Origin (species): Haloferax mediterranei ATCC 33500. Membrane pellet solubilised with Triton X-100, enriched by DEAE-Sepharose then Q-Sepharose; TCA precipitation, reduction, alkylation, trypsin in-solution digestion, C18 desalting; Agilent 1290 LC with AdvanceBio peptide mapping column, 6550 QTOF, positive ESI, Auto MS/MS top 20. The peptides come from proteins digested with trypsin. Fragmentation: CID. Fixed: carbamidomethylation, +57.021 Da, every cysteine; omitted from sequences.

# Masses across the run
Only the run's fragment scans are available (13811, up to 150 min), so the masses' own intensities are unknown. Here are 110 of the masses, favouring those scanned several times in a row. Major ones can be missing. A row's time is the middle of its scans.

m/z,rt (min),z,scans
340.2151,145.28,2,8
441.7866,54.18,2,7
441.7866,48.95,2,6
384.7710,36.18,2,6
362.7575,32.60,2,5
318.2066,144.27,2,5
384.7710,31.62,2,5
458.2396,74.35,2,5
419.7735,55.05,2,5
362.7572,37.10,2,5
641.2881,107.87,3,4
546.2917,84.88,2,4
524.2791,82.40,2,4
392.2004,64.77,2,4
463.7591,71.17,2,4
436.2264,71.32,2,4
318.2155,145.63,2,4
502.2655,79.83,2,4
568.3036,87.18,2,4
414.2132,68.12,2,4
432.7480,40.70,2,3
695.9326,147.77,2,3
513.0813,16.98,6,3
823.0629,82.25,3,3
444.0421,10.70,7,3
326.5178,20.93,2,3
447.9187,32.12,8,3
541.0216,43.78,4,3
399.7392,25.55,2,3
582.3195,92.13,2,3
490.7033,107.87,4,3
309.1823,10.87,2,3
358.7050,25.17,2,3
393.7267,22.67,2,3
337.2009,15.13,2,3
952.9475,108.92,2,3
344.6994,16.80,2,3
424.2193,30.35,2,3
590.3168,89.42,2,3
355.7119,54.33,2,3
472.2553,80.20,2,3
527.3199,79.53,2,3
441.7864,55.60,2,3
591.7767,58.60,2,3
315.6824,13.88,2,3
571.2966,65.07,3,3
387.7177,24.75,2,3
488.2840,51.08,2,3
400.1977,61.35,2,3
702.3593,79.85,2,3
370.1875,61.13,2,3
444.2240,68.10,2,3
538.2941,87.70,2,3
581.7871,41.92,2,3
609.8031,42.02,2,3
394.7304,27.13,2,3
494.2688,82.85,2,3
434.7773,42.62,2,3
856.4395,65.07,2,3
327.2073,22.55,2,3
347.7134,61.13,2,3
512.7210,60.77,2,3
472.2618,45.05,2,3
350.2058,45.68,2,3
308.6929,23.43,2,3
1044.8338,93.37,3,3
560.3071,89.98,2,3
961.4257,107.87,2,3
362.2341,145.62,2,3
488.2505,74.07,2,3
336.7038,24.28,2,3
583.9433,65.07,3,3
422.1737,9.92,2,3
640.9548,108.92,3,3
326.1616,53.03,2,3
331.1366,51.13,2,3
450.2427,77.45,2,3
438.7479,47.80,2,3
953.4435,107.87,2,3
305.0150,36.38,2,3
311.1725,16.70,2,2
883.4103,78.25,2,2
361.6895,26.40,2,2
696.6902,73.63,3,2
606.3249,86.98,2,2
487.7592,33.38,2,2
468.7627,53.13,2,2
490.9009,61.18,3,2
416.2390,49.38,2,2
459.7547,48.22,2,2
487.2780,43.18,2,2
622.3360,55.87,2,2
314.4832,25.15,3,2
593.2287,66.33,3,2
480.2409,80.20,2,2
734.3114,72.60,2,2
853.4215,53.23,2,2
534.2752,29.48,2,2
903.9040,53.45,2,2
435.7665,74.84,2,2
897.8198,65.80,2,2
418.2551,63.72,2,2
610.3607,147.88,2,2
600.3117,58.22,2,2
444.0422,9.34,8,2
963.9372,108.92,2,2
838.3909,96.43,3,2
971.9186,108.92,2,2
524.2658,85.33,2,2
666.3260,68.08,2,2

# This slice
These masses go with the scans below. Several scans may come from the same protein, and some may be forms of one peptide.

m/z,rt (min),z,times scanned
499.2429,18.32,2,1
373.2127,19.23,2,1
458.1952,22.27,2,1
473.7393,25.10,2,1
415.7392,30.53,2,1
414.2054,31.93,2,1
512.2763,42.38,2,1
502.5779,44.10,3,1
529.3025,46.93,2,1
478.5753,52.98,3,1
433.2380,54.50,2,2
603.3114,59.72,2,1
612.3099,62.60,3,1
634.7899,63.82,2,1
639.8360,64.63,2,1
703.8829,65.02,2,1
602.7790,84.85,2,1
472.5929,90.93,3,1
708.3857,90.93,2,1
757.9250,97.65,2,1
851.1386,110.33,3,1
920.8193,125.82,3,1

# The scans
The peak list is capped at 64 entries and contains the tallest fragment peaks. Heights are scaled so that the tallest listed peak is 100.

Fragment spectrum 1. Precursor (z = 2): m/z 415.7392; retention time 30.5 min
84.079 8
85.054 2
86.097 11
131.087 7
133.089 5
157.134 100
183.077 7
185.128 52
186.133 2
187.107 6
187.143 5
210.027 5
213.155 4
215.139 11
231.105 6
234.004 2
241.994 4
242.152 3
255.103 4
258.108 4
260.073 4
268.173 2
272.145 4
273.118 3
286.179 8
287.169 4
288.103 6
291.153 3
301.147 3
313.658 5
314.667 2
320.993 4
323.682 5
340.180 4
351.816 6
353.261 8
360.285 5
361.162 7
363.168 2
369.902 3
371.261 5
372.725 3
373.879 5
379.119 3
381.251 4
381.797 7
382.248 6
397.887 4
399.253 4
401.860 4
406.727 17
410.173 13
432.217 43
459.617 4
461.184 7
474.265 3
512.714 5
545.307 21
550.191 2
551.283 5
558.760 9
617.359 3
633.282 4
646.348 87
Best candidate: AITLAADR (confidence 0.65)
Protein: Acetyl-CoA acetyltransferase (yqeF, I3RAB8), if the peptide is right
Fragment matches: 432.217 is y4, 545.307 is y5, 646.348 is y6, 323.682 is y6++, 185.128 is b2, 286.179 is b3, 399.253 is b4, 273.118 is y2-NH3, 381.251 is b4-H2O, 157.134 is a2, 371.261 is a4, 406.727 is parent-H2O++, 187.143 is int IT-CO, 215.139 is int IT, 258.108 is int AAD, 86.097 is imm L/I

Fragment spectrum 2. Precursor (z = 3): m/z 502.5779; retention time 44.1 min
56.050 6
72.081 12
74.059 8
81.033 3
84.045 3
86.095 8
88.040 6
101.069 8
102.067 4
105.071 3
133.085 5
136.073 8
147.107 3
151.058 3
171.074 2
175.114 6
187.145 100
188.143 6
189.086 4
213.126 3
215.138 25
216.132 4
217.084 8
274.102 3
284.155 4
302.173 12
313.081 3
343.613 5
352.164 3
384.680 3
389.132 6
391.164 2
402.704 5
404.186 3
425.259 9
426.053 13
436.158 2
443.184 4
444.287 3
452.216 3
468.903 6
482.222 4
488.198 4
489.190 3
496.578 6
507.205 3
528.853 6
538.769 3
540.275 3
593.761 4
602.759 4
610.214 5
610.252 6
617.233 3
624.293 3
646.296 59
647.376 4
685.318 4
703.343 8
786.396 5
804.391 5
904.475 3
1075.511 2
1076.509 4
Best candidate: TISEGDVTYDLHR (confidence 0.99)
Protein: Isocitrate dehydrogenase (NADP(+)) (icd, I3R7T1)
Fragment matches: 425.259 is y3, 540.275 is y4, 703.343 is y5, 804.391 is y6, 402.704 is y6++, 1075.511 is y9, 646.296 is y11++, 215.138 is b2, 302.173 is b3, 786.396 is y6-H2O, 284.155 is b3-H2O, 74.059 is a1, 187.145 is a2, 496.578 is parent-H2O+++, 274.102 is int SEG, 72.081 is imm V, 84.045 is imm E-H2O, 86.095 is imm L/I, 88.040 is imm D, 136.073 is imm Y

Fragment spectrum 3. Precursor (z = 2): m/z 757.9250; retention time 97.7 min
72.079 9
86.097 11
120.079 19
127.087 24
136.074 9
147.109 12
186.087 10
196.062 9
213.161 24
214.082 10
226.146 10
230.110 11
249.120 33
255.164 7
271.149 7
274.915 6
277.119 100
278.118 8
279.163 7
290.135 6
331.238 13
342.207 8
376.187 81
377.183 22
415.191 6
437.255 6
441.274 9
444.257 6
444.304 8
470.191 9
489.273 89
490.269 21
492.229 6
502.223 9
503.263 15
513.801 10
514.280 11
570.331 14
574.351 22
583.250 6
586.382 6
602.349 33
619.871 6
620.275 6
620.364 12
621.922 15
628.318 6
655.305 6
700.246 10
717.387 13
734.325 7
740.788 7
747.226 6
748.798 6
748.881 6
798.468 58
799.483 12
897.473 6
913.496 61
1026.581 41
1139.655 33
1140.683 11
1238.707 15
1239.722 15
Best candidate: FEVLIDPDAALALK (confidence 0.99)
Protein: RNA-associated protein (HFX_1422, I3R4H2)
Fragment matches: 331.238 is y3, 586.382 is y6, 798.468 is y8, 913.496 is y9, 1026.581 is y10, 513.801 is y10++, 1139.655 is y11, 570.331 is y11++, 619.871 is y12++, 277.119 is b2, 376.187 is b3, 489.273 is b4, 602.349 is b5, 717.387 is b6, 342.207 is y7-H2O++, 249.120 is a2, 213.161 is int VL, 72.079 is imm V, 86.097 is imm L/I, 120.079 is imm F

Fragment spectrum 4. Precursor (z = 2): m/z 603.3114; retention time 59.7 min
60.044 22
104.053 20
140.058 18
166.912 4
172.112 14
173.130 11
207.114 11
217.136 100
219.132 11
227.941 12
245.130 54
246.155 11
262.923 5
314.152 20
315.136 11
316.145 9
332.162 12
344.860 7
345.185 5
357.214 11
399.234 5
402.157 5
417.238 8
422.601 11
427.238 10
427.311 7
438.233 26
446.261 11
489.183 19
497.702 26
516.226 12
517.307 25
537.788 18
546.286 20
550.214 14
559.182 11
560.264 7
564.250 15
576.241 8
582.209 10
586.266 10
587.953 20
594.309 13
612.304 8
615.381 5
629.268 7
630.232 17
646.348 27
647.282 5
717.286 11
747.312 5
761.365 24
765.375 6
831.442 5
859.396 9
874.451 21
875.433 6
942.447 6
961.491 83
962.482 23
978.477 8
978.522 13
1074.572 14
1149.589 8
Best candidate: MISLDEAVTAR (confidence 0.99)
Protein: RNA-associated protein (HFX_1422, I3R4H2)
Fragment matches: 246.155 is y2, 517.307 is y5, 646.348 is y6, 874.451 is y8, 961.491 is y9, 1074.572 is y10, 537.788 is y10++, 245.130 is b2, 332.162 is b3, 560.264 is b5, 314.152 is b3-H2O, 427.238 is b4-H2O, 942.447 is b9-H2O, 217.136 is a2, 594.309 is parent-H2O++, 60.044 is imm S, 104.053 is imm M

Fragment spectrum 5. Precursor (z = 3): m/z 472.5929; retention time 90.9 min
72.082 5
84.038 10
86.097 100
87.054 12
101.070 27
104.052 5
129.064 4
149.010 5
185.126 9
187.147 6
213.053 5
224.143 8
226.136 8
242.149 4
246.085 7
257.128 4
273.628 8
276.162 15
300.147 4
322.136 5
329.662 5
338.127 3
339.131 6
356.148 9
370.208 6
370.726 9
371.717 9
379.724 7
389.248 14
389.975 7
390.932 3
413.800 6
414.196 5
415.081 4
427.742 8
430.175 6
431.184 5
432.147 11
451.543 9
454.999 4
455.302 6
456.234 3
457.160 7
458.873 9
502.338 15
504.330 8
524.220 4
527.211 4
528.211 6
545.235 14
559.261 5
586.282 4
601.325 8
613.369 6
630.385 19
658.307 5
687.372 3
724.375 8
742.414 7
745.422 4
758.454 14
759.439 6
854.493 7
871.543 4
Best candidate: IADNMLQQLLTR (confidence 0.99)
Protein: Isocitrate dehydrogenase (NADP(+)) (icd, I3R7T1)
Fragment matches: 276.162 is y2, 389.248 is y3, 502.338 is y4, 630.385 is y5, 758.454 is y6, 379.724 is y6++, 871.543 is y7, 185.126 is b2, 300.147 is b3, 414.196 is b4, 545.235 is b5, 658.307 is b6, 613.369 is y5-NH3, 370.726 is y6-H2O++, 854.493 is y7-NH3, 528.211 is b5-NH3, 242.149 is int LQ, 370.208 is int LQQ, 86.097 is imm L/I, 87.054 is imm N, 101.070 is imm Q, 104.052 is imm M

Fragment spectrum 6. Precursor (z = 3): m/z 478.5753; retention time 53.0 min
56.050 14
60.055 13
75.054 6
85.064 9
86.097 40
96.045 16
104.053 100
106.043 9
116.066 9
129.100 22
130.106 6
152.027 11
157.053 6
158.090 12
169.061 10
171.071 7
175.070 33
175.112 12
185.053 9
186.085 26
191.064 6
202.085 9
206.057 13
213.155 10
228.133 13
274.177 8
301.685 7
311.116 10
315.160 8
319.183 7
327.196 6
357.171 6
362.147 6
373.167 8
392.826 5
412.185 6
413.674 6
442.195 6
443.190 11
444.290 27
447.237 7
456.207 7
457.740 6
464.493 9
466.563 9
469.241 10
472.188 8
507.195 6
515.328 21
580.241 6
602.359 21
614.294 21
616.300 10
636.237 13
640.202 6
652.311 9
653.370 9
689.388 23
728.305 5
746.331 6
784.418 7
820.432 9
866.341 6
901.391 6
Best candidate: GQNSGGLMSSAGLVR (confidence 0.90)
Protein: Preprotein translocase subunit SecG (secG, I3R1M8)
Fragment matches: 444.290 is y4, 515.328 is y5, 602.359 is y6, 301.685 is y6++, 689.388 is y7, 820.432 is y8, 186.085 is b2, 614.294 is b7, 616.300 is y13-NH3++, 169.061 is b2-NH3, 728.305 is b8-NH3, 901.391 is b10-H2O, 158.090 is a2, 175.070 is int SS, 228.133 is int GGL, 86.097 is imm L/I, 104.053 is imm M

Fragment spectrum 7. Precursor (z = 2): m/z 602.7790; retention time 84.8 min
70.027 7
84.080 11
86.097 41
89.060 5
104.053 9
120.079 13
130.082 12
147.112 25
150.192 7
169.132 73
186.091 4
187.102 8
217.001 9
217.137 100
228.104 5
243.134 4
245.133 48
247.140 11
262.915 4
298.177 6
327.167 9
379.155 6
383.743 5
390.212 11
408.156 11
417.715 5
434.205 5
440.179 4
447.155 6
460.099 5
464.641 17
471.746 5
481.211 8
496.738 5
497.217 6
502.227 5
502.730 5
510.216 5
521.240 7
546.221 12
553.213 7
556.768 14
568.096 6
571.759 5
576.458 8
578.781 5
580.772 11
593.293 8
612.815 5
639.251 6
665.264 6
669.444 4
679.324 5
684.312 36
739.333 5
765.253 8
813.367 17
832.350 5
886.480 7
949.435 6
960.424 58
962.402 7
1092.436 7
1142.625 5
Best candidate: LMFEYMGWK (confidence 0.99)
Protein: Isocitrate dehydrogenase (NADP(+)) (icd, I3R7T1)
Fragment matches: 147.112 is y1, 390.212 is y3, 813.367 is y6, 960.424 is y7, 245.133 is b2, 521.240 is b4, 684.312 is b5, 217.137 is a2, 408.156 is int MFE, 440.179 is int FEY, 84.080 is imm K-NH3, 86.097 is imm L/I, 104.053 is imm M, 120.079 is imm F

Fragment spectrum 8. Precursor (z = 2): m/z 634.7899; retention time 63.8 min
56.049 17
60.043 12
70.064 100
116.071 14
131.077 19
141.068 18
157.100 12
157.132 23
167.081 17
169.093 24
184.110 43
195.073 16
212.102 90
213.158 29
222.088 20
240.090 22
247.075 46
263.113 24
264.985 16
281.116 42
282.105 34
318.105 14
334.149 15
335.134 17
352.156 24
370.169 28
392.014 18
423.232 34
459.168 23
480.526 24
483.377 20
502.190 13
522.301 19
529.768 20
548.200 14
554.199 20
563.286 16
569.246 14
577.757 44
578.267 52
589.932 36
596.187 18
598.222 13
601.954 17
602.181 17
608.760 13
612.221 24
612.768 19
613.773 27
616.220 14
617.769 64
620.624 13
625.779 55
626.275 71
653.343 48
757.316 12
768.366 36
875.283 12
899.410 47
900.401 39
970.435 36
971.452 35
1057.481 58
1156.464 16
Best candidate: NPSAMDMVTFR (confidence 0.99)
Protein: Isocitrate dehydrogenase (NADP(+)) (icd, I3R7T1)
Fragment matches: 423.232 is y3, 522.301 is y4, 653.343 is y5, 768.366 is y6, 899.410 is y7, 970.435 is y8, 1057.481 is y9, 577.757 is y10++, 212.102 is b2, 370.169 is b4, 569.246 is y10-NH3++, 195.073 is b2-NH3, 282.105 is b3-NH3, 352.156 is b4-H2O, 598.222 is b6-H2O, 184.110 is a2, 625.779 is parent-H2O++, 626.275 is parent-NH3++, 247.075 is int MD, 70.064 is imm P

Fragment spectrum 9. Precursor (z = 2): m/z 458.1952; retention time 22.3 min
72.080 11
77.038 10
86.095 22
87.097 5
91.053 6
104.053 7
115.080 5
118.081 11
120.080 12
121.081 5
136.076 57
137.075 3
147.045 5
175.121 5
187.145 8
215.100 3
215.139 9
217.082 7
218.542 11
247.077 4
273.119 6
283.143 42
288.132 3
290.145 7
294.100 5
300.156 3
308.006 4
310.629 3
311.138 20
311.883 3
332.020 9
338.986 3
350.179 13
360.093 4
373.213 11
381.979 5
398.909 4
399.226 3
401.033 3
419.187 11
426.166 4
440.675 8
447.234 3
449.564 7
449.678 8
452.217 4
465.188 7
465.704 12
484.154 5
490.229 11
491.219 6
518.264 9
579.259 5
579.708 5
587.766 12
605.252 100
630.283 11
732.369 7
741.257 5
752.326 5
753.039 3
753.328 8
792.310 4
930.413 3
Best candidate: YFDAEDR (confidence 0.99)
Protein: Preprotein translocase subunit SecG (secG, I3R1M8)
Fragment matches: 175.121 is y1, 290.145 is y2, 419.187 is y3, 490.229 is y4, 605.252 is y5, 752.326 is y6, 311.138 is b2, 426.166 is b3, 273.119 is y2-NH3, 283.143 is a2, 449.678 is parent-NH3++, 120.080 is imm F, 136.076 is imm Y

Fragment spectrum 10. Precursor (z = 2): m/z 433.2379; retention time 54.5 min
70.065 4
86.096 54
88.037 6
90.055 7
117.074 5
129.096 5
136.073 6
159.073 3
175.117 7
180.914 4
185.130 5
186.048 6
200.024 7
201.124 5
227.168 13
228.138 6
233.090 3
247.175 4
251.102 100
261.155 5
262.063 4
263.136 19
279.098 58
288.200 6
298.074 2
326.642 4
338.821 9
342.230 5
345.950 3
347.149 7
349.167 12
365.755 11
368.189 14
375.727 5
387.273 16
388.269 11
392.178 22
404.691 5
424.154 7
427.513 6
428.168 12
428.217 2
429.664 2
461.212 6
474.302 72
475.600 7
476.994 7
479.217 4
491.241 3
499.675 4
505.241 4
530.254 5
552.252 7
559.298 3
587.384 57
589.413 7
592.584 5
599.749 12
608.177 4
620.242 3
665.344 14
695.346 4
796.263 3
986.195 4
Best candidate: DYISVLR (confidence 0.90)
Protein: NAD(P)-dependent oxidoreductase (galE10, I3RAA0)
Fragment matches: 175.117 is y1, 288.200 is y2, 387.273 is y3, 474.302 is y4, 587.384 is y5, 375.727 is y6++, 279.098 is b2, 392.178 is b3, 479.217 is b4, 461.212 is b4-H2O, 251.102 is a2, 201.124 is int IS, 86.096 is imm L/I, 136.073 is imm Y

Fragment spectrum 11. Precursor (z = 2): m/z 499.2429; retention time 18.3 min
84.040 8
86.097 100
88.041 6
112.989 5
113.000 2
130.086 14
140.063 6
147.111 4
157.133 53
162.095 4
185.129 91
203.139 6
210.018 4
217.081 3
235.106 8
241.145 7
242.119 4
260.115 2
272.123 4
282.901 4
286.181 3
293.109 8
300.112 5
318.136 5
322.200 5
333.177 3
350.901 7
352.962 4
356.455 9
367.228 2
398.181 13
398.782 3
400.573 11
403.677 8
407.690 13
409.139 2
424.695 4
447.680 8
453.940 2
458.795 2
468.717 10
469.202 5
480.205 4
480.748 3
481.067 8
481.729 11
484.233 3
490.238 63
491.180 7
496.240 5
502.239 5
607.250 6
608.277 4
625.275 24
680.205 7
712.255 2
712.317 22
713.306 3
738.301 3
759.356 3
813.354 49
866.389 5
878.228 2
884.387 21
Best candidate: LATSEYADK (confidence 0.99)
Protein: Isocitrate dehydrogenase (NADP(+)) (icd, I3R7T1)
Fragment matches: 147.111 is y1, 333.177 is y3, 496.240 is y4, 625.275 is y5, 712.317 is y6, 813.354 is y7, 884.387 is y8, 185.129 is b2, 286.181 is b3, 130.086 is y1-NH3, 398.181 is y7-H2O++, 866.389 is y8-H2O, 484.233 is b5-H2O, 157.133 is a2, 490.238 is parent-H2O++, 217.081 is int SE, 235.106 is int YA, 86.097 is imm L/I

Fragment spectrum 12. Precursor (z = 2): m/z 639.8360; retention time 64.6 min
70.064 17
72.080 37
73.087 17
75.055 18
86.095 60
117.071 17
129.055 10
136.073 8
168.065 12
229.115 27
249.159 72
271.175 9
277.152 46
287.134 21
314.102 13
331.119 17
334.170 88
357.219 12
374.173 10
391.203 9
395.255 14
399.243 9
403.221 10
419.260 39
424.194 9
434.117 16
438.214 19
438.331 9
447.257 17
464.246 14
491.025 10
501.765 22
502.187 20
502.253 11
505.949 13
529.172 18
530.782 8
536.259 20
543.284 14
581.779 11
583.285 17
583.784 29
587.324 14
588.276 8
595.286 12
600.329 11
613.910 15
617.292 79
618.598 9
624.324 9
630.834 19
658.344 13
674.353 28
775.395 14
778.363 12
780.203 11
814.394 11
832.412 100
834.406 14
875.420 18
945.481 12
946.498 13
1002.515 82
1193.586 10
Best candidate: LYGIGTGDVLDR (confidence 0.99)
Protein: 3-isopropylmalate dehydratase (HFX_1652, I3R548)
Fragment matches: 403.221 is y3, 674.353 is y6, 775.395 is y7, 832.412 is y8, 945.481 is y9, 1002.515 is y10, 501.765 is y10++, 583.285 is y11++, 277.152 is b2, 334.170 is b3, 447.257 is b4, 814.394 is y8-H2O, 464.246 is y9-H2O++, 587.324 is b6-H2O, 249.159 is a2, 419.260 is a4, 630.834 is parent-H2O++, 229.115 is int LD, 72.080 is imm V, 86.095 is imm L/I, 136.073 is imm Y

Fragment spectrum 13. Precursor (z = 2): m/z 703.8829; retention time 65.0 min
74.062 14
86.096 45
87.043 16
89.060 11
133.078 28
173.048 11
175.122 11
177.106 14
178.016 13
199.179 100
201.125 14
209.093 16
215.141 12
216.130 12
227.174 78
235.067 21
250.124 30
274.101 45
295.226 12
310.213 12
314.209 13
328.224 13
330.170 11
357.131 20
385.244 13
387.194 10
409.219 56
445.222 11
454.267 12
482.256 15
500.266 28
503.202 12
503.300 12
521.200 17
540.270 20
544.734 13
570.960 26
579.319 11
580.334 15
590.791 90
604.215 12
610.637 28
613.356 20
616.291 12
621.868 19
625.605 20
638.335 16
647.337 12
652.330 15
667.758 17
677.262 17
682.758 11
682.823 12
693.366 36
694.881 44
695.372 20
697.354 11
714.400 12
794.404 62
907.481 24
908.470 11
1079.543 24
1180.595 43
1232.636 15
Best candidate: LLTGDITGGGLAYR (confidence 0.99)
Protein: Phosphate transport system permease protein (pstC2, I3R760)
Fragment matches: 175.122 is y1, 409.219 is y3, 579.319 is y5, 693.366 is y7, 794.404 is y8, 1079.543 is y11, 540.270 is y11++, 1180.595 is y12, 590.791 is y12++, 647.337 is y13++, 227.174 is b2, 328.224 is b3, 385.244 is b4, 500.266 is b5, 613.356 is b6, 714.400 is b7, 1232.636 is b13, 638.335 is y13-H2O++, 310.213 is b3-H2O, 482.256 is b5-H2O, 199.179 is a2, 694.881 is parent-H2O++, 695.372 is parent-NH3++, 274.101 is int TGD, 86.096 is imm L/I

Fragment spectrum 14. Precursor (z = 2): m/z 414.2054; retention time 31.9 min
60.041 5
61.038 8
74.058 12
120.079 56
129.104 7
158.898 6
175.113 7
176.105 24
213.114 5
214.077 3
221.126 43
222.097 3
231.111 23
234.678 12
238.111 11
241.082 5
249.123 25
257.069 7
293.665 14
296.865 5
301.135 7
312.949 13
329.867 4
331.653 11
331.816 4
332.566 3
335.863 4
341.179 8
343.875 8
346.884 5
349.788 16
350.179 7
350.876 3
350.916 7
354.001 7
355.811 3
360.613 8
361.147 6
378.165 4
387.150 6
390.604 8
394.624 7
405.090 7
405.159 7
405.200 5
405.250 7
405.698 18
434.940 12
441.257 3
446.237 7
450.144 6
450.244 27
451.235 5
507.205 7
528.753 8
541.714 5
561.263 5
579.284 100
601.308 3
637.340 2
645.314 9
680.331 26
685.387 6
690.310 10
Best candidate: FTEGAFR (confidence 0.75)
Protein: Isocitrate dehydrogenase (NADP(+)) (icd, I3R7T1), if the peptide is right
Fragment matches: 450.244 is y4, 579.284 is y5, 680.331 is y6, 249.123 is b2, 378.165 is b3, 231.111 is b2-H2O, 221.126 is a2, 405.200 is parent-H2O++, 405.698 is parent-NH3++, 74.058 is imm T, 120.079 is imm F

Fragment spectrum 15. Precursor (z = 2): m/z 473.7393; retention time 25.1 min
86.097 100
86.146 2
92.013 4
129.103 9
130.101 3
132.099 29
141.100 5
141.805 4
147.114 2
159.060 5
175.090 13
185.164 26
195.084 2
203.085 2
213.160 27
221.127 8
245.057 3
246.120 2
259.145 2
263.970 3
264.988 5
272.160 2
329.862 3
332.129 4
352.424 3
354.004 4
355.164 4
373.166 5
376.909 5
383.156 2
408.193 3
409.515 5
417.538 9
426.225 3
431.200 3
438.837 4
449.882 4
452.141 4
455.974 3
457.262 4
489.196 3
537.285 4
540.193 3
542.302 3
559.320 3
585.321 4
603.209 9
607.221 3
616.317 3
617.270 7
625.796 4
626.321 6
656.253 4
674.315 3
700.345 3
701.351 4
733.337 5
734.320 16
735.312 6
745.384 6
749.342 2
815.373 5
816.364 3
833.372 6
Best candidate: IVKDEDDL (confidence 0.90)
Protein: RNA-associated protein (HFX_1422, I3R4H2)
Fragment matches: 734.320 is y6, 213.160 is b2, 585.321 is b5, 700.345 is b6, 815.373 is b7, 408.193 is b7++, 816.364 is y7-NH3, 185.164 is a2, 86.097 is imm L/I

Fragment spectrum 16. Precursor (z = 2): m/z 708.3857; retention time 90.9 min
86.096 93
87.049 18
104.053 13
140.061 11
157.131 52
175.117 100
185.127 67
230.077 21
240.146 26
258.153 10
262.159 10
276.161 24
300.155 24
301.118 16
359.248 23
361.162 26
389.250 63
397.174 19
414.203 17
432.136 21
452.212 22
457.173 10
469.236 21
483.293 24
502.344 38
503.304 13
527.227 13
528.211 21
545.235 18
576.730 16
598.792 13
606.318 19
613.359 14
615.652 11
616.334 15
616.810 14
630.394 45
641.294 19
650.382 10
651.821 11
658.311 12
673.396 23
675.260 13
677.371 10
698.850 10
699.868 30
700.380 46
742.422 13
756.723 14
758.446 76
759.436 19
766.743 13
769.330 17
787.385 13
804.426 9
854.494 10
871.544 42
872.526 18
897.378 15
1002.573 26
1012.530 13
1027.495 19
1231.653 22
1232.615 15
The same neutral mass as scan 5, at another charge and at about the same time. Recurring here: that scan's b4, b5, b6, y3, y4, y5, y6 and y7.
Best candidate: IADNMLQQLLTR (confidence 0.99)
Protein: Isocitrate dehydrogenase (NADP(+)) (icd, I3R7T1)
Fragment matches: 175.117 is y1, 389.250 is y3, 502.344 is y4, 630.394 is y5, 758.446 is y6, 871.544 is y7, 1002.573 is y8, 1231.653 is y10, 616.334 is y10++, 185.127 is b2, 300.155 is b3, 414.203 is b4, 545.235 is b5, 658.311 is b6, 258.153 is y2-H2O, 613.359 is y5-NH3, 854.494 is y7-NH3, 397.174 is b4-NH3, 527.227 is b5-H2O, 528.211 is b5-NH3, 641.294 is b6-NH3, 157.131 is a2, 699.868 is parent-NH3++, 230.077 is int DN, 483.293 is int LQQL, 86.096 is imm L/I, 104.053 is imm M

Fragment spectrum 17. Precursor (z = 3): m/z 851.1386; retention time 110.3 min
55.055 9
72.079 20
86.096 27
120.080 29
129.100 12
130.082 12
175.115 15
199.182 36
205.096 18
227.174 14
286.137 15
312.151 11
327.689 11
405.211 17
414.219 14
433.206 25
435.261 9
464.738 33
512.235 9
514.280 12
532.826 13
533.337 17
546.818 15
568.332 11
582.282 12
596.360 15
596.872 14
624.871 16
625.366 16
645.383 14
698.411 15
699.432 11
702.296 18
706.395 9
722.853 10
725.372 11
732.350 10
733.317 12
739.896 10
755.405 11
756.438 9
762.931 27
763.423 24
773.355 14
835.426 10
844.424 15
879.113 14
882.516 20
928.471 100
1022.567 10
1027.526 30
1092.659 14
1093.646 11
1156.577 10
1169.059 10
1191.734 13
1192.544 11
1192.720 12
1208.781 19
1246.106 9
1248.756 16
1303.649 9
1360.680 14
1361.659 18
Best candidate: IIIKN(deam)GLEPLVGFEVPVDDLVDR (confidence 0.85)
Protein: 3-isopropylmalate dehydratase (HFX_1652, I3R548)
Fragment matches: 175.115 is y1, 732.350 is y6, 928.471 is y8, 464.738 is y8++, 1027.526 is y9, 514.280 is y9++, 1156.577 is y10, 1303.649 is y11, 1360.680 is y12, 835.426 is y15++, 227.174 is b2, 882.516 is b8, 1092.659 is b10, 1191.734 is b11, 596.360 is b11++, 1248.756 is b12, 624.871 is b12++, 698.411 is b13++, 762.931 is b14++, 199.182 is a2, 205.096 is int GF, 286.137 is int N(deam)GL, 312.151 is int PVD, 433.206 is int VGFE, 72.079 is imm V, 86.096 is imm L/I, 120.080 is imm F

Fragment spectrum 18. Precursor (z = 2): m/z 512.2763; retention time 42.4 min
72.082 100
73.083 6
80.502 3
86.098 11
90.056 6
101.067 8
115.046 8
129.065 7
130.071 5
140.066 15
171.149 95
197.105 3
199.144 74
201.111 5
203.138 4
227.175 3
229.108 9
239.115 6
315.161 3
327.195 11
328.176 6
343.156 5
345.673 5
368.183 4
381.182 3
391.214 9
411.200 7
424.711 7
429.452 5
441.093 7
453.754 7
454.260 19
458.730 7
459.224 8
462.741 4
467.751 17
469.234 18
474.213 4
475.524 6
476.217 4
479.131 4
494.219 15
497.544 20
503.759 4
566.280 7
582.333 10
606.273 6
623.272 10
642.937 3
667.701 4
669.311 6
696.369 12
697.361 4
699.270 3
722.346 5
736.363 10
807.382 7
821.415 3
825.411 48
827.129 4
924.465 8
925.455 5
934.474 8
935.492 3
Best candidate: VVENIHELA (confidence 0.99)
Protein: Isocitrate dehydrogenase (NADP(+)) (icd, I3R7T1)
Fragment matches: 90.056 is y1, 203.138 is y2, 469.234 is y4, 582.333 is y5, 696.369 is y6, 825.411 is y7, 924.465 is y8, 462.741 is y8++, 199.144 is b2, 821.415 is b7, 467.751 is b8++, 171.149 is a2, 503.759 is parent-NH3++, 72.082 is imm V, 86.098 is imm L/I

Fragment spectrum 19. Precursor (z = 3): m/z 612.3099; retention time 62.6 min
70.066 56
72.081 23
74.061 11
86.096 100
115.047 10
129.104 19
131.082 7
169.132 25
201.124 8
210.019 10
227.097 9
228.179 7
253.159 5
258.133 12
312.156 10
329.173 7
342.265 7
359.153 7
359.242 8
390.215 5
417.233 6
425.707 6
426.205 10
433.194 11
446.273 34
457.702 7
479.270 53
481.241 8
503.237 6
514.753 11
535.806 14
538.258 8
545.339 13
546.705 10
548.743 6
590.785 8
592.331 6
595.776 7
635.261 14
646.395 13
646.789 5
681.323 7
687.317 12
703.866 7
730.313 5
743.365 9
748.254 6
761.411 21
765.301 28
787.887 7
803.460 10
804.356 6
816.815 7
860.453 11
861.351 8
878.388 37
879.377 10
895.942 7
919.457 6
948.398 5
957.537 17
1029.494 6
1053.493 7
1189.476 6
Best candidate: DKYDENLPVDTVSAIR (confidence 0.99)
Protein: Isocitrate dehydrogenase (NADP(+)) (icd, I3R7T1)
Fragment matches: 359.242 is y3, 446.273 is y4, 545.339 is y5, 646.395 is y6, 761.411 is y7, 957.537 is y9, 479.270 is y9++, 535.806 is y10++, 860.453 is y15++, 765.301 is b6, 878.388 is b7, 787.887 is y14-NH3++, 861.351 is b7-NH3, 201.124 is int TV, 312.156 is int PVD, 70.066 is imm P, 72.081 is imm V, 74.061 is imm T, 86.096 is imm L/I

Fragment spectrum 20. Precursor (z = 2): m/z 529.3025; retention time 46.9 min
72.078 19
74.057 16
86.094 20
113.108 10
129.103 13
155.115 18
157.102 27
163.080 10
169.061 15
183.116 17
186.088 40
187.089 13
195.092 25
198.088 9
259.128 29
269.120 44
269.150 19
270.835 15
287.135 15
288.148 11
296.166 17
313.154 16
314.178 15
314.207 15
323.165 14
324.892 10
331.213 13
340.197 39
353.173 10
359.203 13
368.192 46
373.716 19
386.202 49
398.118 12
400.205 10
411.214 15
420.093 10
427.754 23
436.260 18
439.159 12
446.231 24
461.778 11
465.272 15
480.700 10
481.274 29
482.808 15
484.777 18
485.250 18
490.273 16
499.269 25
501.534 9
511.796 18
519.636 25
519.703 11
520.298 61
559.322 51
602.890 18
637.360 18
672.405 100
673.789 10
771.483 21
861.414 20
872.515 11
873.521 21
Best candidate: ANTVLIDGVR (confidence 0.99)
Protein: Acetyl-CoA acetyltransferase (yqeF, I3RAB8)
Fragment matches: 331.213 is y3, 446.231 is y4, 559.322 is y5, 672.405 is y6, 771.483 is y7, 872.515 is y8, 186.088 is b2, 287.135 is b3, 386.202 is b4, 314.178 is y3-NH3, 427.754 is y8-H2O++, 484.777 is y9-H2O++, 169.061 is b2-NH3, 269.120 is b3-H2O, 368.192 is b4-H2O, 481.274 is b5-H2O, 520.298 is parent-H2O++, 314.207 is int TVL, 72.078 is imm V, 86.094 is imm L/I

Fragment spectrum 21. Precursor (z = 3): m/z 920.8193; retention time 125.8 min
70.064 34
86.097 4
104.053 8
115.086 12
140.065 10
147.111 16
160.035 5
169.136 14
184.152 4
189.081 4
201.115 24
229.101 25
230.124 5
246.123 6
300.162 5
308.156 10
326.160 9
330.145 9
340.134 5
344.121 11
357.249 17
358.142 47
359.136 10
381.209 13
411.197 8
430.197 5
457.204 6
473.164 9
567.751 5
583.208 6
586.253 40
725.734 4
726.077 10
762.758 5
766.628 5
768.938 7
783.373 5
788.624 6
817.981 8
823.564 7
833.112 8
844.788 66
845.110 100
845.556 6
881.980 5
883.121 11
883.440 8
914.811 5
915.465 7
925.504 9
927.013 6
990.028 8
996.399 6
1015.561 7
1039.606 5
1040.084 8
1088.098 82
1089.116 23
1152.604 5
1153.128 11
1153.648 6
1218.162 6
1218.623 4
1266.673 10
Best candidate: IDPMEPVESQVDDALDALRPVLPIK (confidence 0.90)
Protein: RNA-associated protein (HFX_1422, I3R4H2)
Fragment matches: 147.111 is y1, 357.249 is y3, 817.981 is y15++, 990.028 is y18++, 1088.098 is y20++, 1152.604 is y21++, 1218.162 is y22++, 1266.673 is y23++, 883.121 is y24+++, 457.204 is b4, 586.253 is b5, 308.156 is b3-H2O, 914.811 is parent-H2O+++, 358.142 is int PME, 70.064 is imm P, 86.097 is imm L/I, 104.053 is imm M

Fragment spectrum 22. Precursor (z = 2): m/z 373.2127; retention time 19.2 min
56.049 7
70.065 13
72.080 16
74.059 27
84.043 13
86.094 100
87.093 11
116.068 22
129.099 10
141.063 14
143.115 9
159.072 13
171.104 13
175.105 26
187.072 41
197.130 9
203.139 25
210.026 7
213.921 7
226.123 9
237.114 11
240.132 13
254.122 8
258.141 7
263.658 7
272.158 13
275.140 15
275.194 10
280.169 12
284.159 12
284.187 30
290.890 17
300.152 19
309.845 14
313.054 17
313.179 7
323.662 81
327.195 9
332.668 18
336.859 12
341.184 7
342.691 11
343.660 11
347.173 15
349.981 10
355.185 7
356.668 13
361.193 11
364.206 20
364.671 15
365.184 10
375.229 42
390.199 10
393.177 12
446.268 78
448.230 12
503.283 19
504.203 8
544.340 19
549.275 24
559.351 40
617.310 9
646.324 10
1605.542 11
Best candidate: no confident match

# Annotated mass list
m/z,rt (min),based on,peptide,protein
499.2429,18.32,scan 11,LATSEYADK,icd
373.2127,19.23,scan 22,unknown,-
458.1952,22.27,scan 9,YFDAEDR,secG
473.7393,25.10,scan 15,IVKDEDDL,RNA-associated protein (I3R4H2)
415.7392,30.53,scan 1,AITLAADR (uncertain),"yqeF, if the peptide is right"
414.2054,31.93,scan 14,FTEGAFR (uncertain),"icd, if the peptide is right"
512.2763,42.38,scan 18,VVENIHELA,icd
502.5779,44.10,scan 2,TISEGDVTYDLHR,icd
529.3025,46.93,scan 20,ANTVLIDGVR,yqeF
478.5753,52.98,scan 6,GQNSGGLMSSAGLVR,secG
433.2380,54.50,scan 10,DYISVLR,galE10
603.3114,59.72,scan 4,MISLDEAVTAR,RNA-associated protein (I3R4H2)
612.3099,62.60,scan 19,DKYDENLPVDTVSAIR,icd
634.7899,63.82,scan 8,NPSAMDMVTFR,icd
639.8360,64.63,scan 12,LYGIGTGDVLDR,3-isopropylmalate dehydratase (I3R548)
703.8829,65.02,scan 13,LLTGDITGGGLAYR,pstC2
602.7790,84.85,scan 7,LMFEYMGWK,icd
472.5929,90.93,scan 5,IADNMLQQLLTR,icd
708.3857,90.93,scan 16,IADNMLQQLLTR,icd
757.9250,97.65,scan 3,FEVLIDPDAALALK,RNA-associated protein (I3R4H2)
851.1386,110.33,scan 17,IIIKN(deam)GLEPLVGFEVPVDDLVDR,3-isopropylmalate dehydratase (I3R548)
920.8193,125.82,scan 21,IDPMEPVESQVDDALDALRPVLPIK,RNA-associated protein (I3R4H2)

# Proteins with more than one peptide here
- Scans 2, 5, 7, 8, 11, 16, 18 and 19: 7 peptides of Isocitrate dehydrogenase (NADP(+)) (icd, I3R7T1). These scans cover residues 76-91, 141-151, 280-291, 361-369, 382-394 and 402-419 of its 419 residues. Scan 14 may belong here too.
- Scans 3, 4, 15 and 21: 4 peptides of RNA-associated protein (HFX_1422, I3R4H2). These scans cover residues 1-11, 19-32, 138-162 and 231-238 of its 238 residues.
- Scans 6 and 9: 2 peptides of Preprotein translocase subunit SecG (secG, I3R1M8). These scans cover residues 4-25 of its 54 residues.
- Scans 12 and 17: 2 peptides of 3-isopropylmalate dehydratase (HFX_1652, I3R548). These scans cover residues 131-142 and 194-216 of its 248 residues.